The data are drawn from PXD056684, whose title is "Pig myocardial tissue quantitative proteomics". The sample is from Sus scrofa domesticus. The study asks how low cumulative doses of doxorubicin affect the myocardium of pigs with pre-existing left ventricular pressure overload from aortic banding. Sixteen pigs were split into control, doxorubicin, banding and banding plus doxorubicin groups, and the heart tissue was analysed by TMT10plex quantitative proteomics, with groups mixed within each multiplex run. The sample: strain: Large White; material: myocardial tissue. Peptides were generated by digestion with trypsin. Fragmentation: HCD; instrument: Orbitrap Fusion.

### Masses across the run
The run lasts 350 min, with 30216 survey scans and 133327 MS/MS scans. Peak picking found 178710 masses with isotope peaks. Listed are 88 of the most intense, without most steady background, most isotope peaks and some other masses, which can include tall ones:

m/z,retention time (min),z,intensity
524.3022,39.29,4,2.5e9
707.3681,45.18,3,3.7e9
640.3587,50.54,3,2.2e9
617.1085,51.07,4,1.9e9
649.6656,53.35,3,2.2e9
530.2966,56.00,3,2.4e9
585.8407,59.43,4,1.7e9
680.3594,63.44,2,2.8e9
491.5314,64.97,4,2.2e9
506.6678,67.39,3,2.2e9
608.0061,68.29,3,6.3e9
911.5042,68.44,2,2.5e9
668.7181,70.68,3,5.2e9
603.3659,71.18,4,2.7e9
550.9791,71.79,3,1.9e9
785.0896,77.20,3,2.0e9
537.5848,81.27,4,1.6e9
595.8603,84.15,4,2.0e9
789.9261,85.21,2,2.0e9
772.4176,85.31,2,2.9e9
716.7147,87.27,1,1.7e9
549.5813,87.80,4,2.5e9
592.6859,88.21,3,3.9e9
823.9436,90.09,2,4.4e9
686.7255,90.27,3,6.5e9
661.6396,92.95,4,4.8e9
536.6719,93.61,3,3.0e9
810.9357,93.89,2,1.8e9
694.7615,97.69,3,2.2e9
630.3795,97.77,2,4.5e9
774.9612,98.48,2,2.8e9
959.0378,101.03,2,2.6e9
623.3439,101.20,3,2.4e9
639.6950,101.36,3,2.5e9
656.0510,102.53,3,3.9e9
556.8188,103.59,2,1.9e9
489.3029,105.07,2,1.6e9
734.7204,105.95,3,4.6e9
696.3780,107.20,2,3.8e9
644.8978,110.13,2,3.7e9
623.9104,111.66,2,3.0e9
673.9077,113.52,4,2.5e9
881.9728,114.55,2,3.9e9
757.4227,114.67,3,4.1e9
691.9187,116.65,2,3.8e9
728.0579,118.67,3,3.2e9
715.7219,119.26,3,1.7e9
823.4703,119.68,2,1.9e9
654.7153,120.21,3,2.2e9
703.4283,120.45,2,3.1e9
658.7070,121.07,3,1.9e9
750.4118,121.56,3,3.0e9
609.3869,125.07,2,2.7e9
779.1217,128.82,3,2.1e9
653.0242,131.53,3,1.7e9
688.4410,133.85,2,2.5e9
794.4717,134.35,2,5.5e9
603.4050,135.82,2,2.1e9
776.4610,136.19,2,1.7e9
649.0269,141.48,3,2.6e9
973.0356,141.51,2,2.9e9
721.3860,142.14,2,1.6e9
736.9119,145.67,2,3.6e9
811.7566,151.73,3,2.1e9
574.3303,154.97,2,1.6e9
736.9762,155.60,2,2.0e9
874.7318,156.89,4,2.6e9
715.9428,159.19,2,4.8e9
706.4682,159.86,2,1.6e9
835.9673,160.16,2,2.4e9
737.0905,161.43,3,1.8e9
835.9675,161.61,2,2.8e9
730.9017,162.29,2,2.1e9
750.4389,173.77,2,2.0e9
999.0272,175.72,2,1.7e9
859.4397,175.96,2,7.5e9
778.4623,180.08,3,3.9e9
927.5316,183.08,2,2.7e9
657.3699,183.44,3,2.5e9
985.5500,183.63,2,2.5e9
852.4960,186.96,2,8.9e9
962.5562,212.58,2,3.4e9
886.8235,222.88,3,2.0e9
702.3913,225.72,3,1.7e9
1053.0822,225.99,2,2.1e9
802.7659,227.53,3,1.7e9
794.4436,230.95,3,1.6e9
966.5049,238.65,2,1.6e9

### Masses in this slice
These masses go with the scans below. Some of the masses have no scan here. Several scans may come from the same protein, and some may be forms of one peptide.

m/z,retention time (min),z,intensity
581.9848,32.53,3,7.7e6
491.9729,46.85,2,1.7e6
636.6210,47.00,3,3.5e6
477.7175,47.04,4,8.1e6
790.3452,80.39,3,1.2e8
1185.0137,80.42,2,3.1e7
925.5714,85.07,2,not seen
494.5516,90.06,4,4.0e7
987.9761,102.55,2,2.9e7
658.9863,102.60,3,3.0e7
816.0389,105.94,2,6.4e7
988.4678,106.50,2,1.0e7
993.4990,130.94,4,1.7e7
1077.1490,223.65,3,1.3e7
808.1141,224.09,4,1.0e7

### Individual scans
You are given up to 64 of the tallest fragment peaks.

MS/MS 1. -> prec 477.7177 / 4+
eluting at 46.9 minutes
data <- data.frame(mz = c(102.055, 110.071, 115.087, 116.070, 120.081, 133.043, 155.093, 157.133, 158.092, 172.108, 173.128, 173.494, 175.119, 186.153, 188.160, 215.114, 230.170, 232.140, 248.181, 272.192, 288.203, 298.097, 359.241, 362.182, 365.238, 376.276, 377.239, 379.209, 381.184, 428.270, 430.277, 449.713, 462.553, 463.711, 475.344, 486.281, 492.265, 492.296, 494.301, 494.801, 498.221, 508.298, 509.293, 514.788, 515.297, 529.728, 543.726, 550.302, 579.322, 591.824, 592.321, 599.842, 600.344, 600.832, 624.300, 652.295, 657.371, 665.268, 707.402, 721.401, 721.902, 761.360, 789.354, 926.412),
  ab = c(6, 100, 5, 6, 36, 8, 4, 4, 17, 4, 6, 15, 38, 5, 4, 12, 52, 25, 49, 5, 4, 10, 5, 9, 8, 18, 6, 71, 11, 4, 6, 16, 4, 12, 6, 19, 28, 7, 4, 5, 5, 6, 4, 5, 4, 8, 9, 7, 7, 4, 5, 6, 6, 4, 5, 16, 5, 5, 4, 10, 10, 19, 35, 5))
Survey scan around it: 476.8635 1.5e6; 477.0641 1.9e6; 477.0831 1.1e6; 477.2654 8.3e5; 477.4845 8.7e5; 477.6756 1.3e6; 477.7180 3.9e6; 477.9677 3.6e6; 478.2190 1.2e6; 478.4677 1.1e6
Candidates, best first:
  (+229.16)-FDC(+57.02)HHC(+57.02)ENSLFGR [0.99]
Fragment assignments:
imm H	110.071
y3	379.209
tag ion	230.170
y1	175.119
imm F	120.081
b4	789.354
b2	492.265
y2	232.140
a4	761.360
y1-17	158.092
b3	652.295
b5^2	463.711
y2-17	215.114
C(+57.02)H internal	298.097
b6^2	543.726
y3-17	362.182
imm C(cam)	133.043
y5	579.322
y4	492.296
imm E	102.055
b1	377.239
a3	624.300
b8^2	665.268
b5	926.412

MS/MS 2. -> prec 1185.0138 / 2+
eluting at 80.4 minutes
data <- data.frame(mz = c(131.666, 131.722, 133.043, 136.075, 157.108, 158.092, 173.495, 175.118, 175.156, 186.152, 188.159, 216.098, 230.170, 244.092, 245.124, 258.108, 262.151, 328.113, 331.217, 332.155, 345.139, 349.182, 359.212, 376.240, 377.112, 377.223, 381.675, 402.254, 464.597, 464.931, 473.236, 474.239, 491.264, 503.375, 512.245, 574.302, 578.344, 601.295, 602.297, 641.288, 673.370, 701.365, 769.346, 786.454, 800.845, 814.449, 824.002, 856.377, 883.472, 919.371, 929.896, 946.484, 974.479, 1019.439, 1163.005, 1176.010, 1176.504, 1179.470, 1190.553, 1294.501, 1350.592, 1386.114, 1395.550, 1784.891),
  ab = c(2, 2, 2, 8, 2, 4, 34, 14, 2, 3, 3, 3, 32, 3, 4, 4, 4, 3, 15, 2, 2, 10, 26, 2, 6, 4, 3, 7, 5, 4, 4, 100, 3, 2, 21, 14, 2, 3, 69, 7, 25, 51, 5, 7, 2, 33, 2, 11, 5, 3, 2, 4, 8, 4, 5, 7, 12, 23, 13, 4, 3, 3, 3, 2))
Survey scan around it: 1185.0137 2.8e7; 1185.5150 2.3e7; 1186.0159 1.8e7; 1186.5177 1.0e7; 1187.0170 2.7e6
Candidates, best first:
  (+229.16)-EDQVLC(+57.02)TDC(+57.02)YSQEYSSR [0.99]
Fragment assignments:
b2	474.239
b3	602.297
b4	701.365
b5	814.449
tag ion	230.170
b1	359.212
a4	673.370
y9	1179.470
y4	512.245
a1	331.217
y1	175.118
a3	574.302
b8	1190.553
prec-17^2	1176.504
y7	856.377
y3	349.182
imm Y	136.075
b6	974.479
y5	641.288
prec-18^2	1176.010
a5	786.454
C(+57.02)TD internal	377.112
y6	769.346
y10	1294.501
y1-17	158.092
y2-17	245.124
y2	262.151
a6	946.484
y8	1019.439
QE internal	258.108
DQ internal	244.092
SQ internal	216.098
y11	1395.550
b9	1350.592
y3-17	332.155
SQE internal	345.139
y1-18	157.108
imm C(cam)	133.043

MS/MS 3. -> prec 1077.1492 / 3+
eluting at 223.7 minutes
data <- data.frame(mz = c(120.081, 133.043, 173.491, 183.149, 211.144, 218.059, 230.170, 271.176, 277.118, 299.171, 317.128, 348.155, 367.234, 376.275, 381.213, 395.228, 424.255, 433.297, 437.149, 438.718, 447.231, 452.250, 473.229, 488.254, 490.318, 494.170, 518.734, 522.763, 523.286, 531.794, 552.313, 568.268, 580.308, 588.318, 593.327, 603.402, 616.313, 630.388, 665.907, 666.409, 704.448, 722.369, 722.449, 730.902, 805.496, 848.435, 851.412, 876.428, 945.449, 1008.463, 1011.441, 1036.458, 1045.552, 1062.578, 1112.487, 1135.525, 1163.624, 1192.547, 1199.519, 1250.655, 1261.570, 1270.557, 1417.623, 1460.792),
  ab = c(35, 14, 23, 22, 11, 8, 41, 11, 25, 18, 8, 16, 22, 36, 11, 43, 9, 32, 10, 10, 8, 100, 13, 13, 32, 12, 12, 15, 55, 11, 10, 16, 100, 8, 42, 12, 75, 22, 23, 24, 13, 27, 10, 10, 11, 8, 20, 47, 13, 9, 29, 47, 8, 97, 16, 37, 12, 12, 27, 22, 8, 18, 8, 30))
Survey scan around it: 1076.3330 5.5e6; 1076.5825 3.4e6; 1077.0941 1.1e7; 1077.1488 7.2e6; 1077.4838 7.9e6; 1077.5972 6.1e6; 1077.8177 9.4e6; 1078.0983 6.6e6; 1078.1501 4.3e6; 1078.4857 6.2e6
Candidates, best first:
  (+229.16)-EEQPYC(+57.02)VGC(+57.02)FEALFASTC(+57.02)EEC(+57.02)GK(+229.16) [0.99]
Fragment assignments:
b3	616.313
b6	1036.458
b5	876.428
y3	593.327
tag ion	230.170
b7	1135.525
y1	376.275
imm F	120.081
y2	433.297
y6	1011.441
y4	722.369
y8	1199.519
y5	851.412
y9	1270.557
y7	1112.487
FEA internal	348.155
imm C(cam)	133.043
b2	488.254
b8	1192.547
GC(+57.02)FE internal	494.170
C(+57.02)FE internal	437.149
a6	1008.463
C(+57.02)VG internal	317.128
a5	848.435
a3	588.318
y10	1417.623

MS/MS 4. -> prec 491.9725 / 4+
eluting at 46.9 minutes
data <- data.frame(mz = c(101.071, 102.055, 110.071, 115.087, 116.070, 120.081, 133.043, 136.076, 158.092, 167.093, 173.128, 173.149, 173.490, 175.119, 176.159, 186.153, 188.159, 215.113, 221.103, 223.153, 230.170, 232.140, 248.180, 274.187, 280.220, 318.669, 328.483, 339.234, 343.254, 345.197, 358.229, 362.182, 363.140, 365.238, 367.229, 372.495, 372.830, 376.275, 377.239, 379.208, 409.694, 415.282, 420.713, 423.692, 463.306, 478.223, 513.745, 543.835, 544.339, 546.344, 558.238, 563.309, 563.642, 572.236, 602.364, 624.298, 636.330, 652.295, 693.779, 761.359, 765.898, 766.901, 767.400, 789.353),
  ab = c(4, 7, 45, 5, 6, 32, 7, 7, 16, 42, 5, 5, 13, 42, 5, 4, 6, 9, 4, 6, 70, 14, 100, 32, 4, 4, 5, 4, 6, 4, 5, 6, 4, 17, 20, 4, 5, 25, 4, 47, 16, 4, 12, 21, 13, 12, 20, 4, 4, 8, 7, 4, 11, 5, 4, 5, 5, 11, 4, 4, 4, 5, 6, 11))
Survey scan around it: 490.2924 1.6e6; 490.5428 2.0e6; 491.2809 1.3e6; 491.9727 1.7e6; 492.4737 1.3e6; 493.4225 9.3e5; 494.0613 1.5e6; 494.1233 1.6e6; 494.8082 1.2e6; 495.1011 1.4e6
Candidates, best first:
  (+229.16)-FDC(+57.02)HH(+57.02)C(+57.02)ENSLFGR [0.45]
  (+229.16)-FDC(+57.02)H(+57.02)HC(+57.02)ENSLFGR [0.25]
Positional isomers that this scan does not fully resolve.
Fragment assignments (first sequence):
tag ion	230.170
y3	379.208
imm H	110.071
y1	175.119
imm F	120.081
y1-17	158.092
y2	232.140
b4	789.353
b3	652.295
y2-17	215.113
imm E	102.055
imm C(cam)	133.043
y3-17	362.182
b6^2	572.236
a3	624.298
b5^3	328.483
a4	761.359
b8^2	693.779
b1	377.239

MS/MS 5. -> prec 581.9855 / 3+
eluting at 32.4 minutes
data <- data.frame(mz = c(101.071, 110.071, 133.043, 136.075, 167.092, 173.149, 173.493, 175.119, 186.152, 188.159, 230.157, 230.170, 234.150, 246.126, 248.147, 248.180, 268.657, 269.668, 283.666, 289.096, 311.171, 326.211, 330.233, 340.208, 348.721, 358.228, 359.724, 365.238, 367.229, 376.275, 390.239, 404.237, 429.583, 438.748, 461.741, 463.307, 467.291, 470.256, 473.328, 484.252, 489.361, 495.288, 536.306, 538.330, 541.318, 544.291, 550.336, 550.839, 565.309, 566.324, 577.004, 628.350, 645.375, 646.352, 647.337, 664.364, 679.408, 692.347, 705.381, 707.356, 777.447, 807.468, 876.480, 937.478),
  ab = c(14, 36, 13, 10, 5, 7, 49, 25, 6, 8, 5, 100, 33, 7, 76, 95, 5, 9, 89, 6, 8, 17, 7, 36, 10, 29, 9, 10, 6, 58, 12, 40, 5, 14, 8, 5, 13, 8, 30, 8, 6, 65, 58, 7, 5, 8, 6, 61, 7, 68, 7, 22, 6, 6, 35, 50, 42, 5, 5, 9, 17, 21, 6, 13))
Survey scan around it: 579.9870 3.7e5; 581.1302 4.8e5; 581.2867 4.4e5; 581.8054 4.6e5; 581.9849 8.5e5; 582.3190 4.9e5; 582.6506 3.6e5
Candidates, best first:
  (+229.16)-QHALQC(+57.02)IQC(+57.02)K(+229.16) [0.99]
Fragment assignments:
tag ion	230.170
b3^2	283.666
b2^2	248.147
b3	566.324
b2	495.288
y2	536.306
y1	376.275
y3	664.364
b4	679.408
b5^2	404.237
imm H	110.071
b4^2	340.208
y3-17	647.337
b1	358.228
b5	807.468
y4	777.447
imm Q	101.071
a2	467.291
imm C(cam)	133.043
y5	937.478
b6^2	484.252
a3	538.330
a1	330.233
y3-18	646.352
QC(+57.02) internal	289.096
y2^2	268.657

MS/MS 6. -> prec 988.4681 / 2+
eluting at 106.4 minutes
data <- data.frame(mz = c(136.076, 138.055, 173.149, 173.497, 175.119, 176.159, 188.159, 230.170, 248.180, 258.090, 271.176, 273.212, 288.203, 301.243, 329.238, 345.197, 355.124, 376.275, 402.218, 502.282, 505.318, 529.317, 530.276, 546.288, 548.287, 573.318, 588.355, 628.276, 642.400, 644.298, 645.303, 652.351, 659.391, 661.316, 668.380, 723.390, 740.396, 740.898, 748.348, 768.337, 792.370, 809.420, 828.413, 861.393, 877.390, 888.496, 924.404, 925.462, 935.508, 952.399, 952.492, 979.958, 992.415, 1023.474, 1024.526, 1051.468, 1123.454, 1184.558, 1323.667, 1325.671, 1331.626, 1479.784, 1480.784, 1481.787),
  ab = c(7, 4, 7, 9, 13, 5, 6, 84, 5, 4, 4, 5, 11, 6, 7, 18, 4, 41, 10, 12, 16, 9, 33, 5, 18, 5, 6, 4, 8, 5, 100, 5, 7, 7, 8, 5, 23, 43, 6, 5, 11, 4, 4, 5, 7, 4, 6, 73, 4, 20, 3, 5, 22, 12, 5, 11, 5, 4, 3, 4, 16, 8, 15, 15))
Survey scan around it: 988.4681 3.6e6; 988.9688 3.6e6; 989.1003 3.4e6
Candidates, best first:
  (+229.16)-DGQN(+0.98)FC(+57.02)VPC(+57.02)YEK(+229.16) [0.99]
Fragment assignments:
b4	645.303
tag ion	230.170
y5	925.462
y1	376.275
b3	530.276
b6	952.399
b1	345.197
y8	1331.626
y2	505.318
a7	1023.474
a3	502.282
b5	792.370
b7	1051.468
b2	402.218
y3	668.380
imm Y	136.076
a6	924.404
y6	1024.526
prec-17^2	979.958
y7	1184.558
y4	828.413
b4-17	628.276
PC(+57.02) internal	258.090

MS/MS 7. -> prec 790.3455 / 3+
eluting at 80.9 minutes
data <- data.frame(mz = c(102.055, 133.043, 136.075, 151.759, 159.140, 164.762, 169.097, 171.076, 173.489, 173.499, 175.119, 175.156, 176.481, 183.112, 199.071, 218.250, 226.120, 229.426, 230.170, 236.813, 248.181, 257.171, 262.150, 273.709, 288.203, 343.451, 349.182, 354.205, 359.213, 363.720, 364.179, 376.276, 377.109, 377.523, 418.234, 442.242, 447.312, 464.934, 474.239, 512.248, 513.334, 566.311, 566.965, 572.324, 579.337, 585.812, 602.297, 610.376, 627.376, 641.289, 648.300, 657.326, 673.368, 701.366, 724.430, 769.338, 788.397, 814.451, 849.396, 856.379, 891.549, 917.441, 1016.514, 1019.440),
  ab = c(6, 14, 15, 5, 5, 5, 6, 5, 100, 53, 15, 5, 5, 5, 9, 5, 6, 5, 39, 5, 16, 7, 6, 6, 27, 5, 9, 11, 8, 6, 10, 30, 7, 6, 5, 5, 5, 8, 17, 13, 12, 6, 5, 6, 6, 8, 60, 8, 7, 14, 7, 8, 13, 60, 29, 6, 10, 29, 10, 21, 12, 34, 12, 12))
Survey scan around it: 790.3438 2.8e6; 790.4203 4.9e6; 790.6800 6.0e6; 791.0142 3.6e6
Same neutral mass as scan 2, at another charge. Shared peaks include that scan's y1, y2, y3, y4, y5, y6, y7 and y8.
Candidates, best first:
  (+229.16)-EDQVLC(+57.02)TDC(+57.02)YSQEYSSR [0.99]
Fragment assignments:
b4	701.366
b3	602.297
tag ion	230.170
b5	814.451
y7	856.379
b2	474.239
y1	175.119
imm Y	136.075
imm C(cam)	133.043
y5	641.289
a4	673.368
y4	512.248
y8	1019.440
y3	349.182
b1	359.213
C(+57.02)TD internal	377.109
y6	769.338
imm E	102.055
y2	262.150

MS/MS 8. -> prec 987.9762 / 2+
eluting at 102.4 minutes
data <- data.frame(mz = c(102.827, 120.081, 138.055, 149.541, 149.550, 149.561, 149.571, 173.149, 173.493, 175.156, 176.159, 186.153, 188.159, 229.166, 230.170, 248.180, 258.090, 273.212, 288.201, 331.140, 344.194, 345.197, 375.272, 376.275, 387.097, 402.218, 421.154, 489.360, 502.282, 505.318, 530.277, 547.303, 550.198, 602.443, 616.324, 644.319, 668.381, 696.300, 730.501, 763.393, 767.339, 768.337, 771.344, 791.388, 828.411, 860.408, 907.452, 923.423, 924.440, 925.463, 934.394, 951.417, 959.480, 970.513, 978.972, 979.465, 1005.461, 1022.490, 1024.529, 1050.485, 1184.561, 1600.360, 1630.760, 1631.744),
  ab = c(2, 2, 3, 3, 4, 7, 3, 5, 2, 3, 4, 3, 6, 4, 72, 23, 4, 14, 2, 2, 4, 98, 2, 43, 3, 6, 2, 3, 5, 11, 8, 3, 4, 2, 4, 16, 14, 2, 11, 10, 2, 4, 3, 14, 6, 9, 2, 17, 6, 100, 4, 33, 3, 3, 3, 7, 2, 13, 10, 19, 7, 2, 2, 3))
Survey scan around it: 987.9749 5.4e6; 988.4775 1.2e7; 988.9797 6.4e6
Compared with scan 6, the neutral mass is about 0.98 Da lighter. The peaks in common include scan 6's b3, y1, y2, y3, y4, y5, y6 and y7. Moved by the same mass: scan 6's b4 to 644.319, b5 to 791.388, b6 to 951.417, b7 to 1050.485.
Candidates, best first:
  (+229.16)-DGQNFC(+57.02)VPC(+57.02)YEK(+229.16) [0.99]
Fragment assignments:
y5	925.463
b1	345.197
tag ion	230.170
y1	376.275
b6	951.417
b7	1050.485
a6	923.423
b4	644.319
y3	668.381
b5	791.388
a7	1022.490
y2	505.318
a5	763.393
y6	1024.529
b3	530.277
prec-17^2	979.465
y7	1184.561
y4	828.411
b2	402.218
a3	502.282
PC(+57.02)YE internal	550.198
b6-17	934.394
PC(+57.02) internal	258.090
a4	616.324
prec-18^2	978.972
y11	1630.760
PC(+57.02)Y internal	421.154
imm F	120.081
y5-18	907.452

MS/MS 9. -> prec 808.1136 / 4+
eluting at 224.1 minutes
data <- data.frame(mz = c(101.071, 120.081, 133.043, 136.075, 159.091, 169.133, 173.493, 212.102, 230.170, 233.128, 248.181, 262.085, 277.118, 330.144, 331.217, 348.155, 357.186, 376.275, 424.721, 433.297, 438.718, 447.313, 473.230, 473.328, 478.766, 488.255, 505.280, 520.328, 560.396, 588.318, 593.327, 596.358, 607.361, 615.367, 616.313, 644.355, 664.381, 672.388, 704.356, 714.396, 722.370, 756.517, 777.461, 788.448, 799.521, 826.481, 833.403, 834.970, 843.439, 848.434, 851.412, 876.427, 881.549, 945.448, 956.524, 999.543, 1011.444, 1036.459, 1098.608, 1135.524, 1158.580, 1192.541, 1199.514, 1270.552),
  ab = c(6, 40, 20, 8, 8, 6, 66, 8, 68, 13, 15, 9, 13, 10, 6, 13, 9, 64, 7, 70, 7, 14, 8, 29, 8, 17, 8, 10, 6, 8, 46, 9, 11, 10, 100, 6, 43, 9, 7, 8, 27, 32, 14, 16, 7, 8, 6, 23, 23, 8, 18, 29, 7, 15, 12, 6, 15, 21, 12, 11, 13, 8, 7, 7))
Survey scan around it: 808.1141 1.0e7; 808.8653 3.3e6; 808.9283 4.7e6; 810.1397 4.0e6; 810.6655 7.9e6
Same neutral mass as scan 3, in a different charge state and at about the same time. Shared peaks include that scan's y1, y2, y3, y4, y5, y6, y8 and y9.
Candidates, best first:
  (+229.16)-EEQPYC(+57.02)VGC(+57.02)FEALFASTC(+57.02)EEC(+57.02)GK(+229.16) [0.99]
Fragment assignments:
b3	616.313
y2	433.297
tag ion	230.170
y1	376.275
y3	593.327
imm F	120.081
b5	876.427
y4	722.370
b6	1036.459
imm C(cam)	133.043
y5	851.412
b2	488.255
y6	1011.444
FE internal	277.118
FEA internal	348.155
b7	1135.524
FEA-18 internal	330.144
TC(+57.02) internal	262.085
imm Y	136.075
b8	1192.541
a3	588.318
a5	848.434
y8	1199.514
y4-18	704.356
y9	1270.552
y5-18	833.403
a1	331.217
imm Q	101.071

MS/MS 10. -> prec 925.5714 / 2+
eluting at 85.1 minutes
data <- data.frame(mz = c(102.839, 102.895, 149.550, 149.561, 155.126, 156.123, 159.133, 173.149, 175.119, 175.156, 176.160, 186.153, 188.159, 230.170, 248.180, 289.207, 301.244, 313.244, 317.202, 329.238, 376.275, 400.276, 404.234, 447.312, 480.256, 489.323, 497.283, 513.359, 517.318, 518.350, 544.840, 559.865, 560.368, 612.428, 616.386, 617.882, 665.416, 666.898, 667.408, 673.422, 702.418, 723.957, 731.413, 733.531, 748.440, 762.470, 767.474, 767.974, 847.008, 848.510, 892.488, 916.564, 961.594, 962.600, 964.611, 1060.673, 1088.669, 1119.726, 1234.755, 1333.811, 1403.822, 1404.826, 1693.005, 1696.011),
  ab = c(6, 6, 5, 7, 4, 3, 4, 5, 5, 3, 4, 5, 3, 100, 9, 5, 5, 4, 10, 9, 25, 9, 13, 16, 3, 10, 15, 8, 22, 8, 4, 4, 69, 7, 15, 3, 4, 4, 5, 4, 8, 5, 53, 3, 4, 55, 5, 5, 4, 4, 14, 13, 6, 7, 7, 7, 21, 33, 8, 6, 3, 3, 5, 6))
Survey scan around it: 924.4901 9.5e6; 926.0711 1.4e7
Candidates, best first:
  (+229.16)-SSLVDK(+229.16)PFAAK(+229.16) [0.99]
Fragment assignments:
tag ion	230.170
y6^2	560.368
y5	762.470
b5	731.413
y6	1119.726
y1	376.275
b3	517.318
b6	1088.669
y2	447.312
b4	616.386
prec-18^2	916.564
b2	404.234
a3	489.323
b1	317.202
y3	518.350
y7	1234.755
b9^2	702.418
a6	1060.673
y9^2	723.957
y10^2 isotope	767.974
a1	289.207
y10^2	767.474
b8^2	666.898
y4	665.416
b6^2	544.840
K(+229.16)PFA internal	673.422
y7^2	617.882
b9 isotope	1404.826
b9	1403.822

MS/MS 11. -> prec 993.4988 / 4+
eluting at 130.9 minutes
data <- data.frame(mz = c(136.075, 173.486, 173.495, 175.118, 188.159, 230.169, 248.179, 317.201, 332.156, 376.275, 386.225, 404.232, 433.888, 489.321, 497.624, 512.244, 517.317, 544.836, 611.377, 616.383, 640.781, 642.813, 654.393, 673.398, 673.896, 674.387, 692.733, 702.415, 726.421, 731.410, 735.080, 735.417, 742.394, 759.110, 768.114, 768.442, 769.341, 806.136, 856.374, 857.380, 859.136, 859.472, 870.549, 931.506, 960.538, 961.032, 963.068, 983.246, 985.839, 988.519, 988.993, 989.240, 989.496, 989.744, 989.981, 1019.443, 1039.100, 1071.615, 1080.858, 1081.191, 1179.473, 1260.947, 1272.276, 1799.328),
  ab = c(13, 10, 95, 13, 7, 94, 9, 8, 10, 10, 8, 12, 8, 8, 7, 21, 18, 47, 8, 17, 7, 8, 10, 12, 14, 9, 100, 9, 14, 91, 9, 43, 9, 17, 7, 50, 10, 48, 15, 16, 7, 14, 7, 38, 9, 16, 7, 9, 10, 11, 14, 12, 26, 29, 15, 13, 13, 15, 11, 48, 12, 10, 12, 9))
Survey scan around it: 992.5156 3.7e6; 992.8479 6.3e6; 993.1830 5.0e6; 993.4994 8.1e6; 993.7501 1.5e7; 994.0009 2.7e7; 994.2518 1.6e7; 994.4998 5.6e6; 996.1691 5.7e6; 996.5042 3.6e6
Relative to scan 7, this peptide measures about 1601.95 Da heavier. The peaks in common include scan 7's y1, y4, y6, y7 and y8.
Candidates, best first:
  (+229.16)-SSLVDK(+229.16)PFAAK(+229.16)EDQVLC(+57.02)TDC(+57.02)YSQEYSSR [0.99]
Fragment assignments:
b13^3	692.733
tag ion	230.169
b5	731.410
b15^3	768.442
b16^3	806.136
b6^2	544.836
b14^3	735.417
b19^3	931.506
prec-17^4 2nd isotope	989.744
prec-17^4 isotope	989.496
y4	512.244
b3	517.317
b4	616.383
y7 isotope	857.380
y7	856.374
prec-18^4	988.993
b17^3	859.472
imm Y	136.075
y8	1019.443
y1	175.118
y9	1179.473
prec-17^4	989.240
b2	404.232
y23^3	1080.858
b12^3	654.393
y6	769.341
y3-17	332.156
b9^2	702.415
b11^3	611.377
b1	317.201
b2-18	386.225
a3	489.321

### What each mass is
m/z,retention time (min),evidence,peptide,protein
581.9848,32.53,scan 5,(+229.16)-QHALQC(+57.02)IQC(+57.02)K(+229.16),Four and a half LIM domains 2 (A0A8D0RCU1)
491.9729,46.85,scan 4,(+229.16)-FDC(+57.02)HH(+57.02)C(+57.02)ENSLFGR (only a guess),"Four and a half LIM domains 2 (A0A8D0RCU1), if the peptide is right"
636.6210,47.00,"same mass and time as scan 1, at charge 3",(+229.16)-FDC(+57.02)HHC(+57.02)ENSLFGR,Four and a half LIM domains 2 (A0A8D0RCU1)
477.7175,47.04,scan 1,(+229.16)-FDC(+57.02)HHC(+57.02)ENSLFGR,Four and a half LIM domains 2 (A0A8D0RCU1)
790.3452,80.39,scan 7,(+229.16)-EDQVLC(+57.02)TDC(+57.02)YSQEYSSR,Four and a half LIM domains 2 (A0A8D0RCU1)
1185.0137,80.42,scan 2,(+229.16)-EDQVLC(+57.02)TDC(+57.02)YSQEYSSR,Four and a half LIM domains 2 (A0A8D0RCU1)
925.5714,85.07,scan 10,(+229.16)-SSLVDK(+229.16)PFAAK(+229.16),Four and a half LIM domains 2 (A0A8D0RCU1)
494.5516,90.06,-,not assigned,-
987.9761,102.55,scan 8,(+229.16)-DGQNFC(+57.02)VPC(+57.02)YEK(+229.16),Four and a half LIM domains 2 (A0A8D0RCU1)
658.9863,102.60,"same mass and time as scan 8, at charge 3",(+229.16)-DGQNFC(+57.02)VPC(+57.02)YEK(+229.16),Four and a half LIM domains 2 (A0A8D0RCU1)
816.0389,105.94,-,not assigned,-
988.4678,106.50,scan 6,(+229.16)-DGQN(+0.98)FC(+57.02)VPC(+57.02)YEK(+229.16),Four and a half LIM domains 2 (A0A8D0RCU1)
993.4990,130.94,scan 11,(+229.16)-SSLVDK(+229.16)PFAAK(+229.16)EDQVLC(+57.02)TDC(+57.02)YSQEYSSR,Four and a half LIM domains 2 (A0A8D0RCU1)
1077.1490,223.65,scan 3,(+229.16)-EEQPYC(+57.02)VGC(+57.02)FEALFASTC(+57.02)EEC(+57.02)GK(+229.16),Four and a half LIM domains 2 (A0A8D0RCU1)
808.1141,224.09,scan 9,(+229.16)-EEQPYC(+57.02)VGC(+57.02)FEALFASTC(+57.02)EEC(+57.02)GK(+229.16),Four and a half LIM domains 2 (A0A8D0RCU1)

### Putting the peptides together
- Scans 1, 2, 3, 5, 6, 7, 8, 9, 10 and 11: 7 peptides of Four and a half LIM domains 2 (A0A8D0RCU1). These scans cover residues 59-71, 77-99, 127-154 and 199-220 of its 333 residues. Scan 4 may belong here too.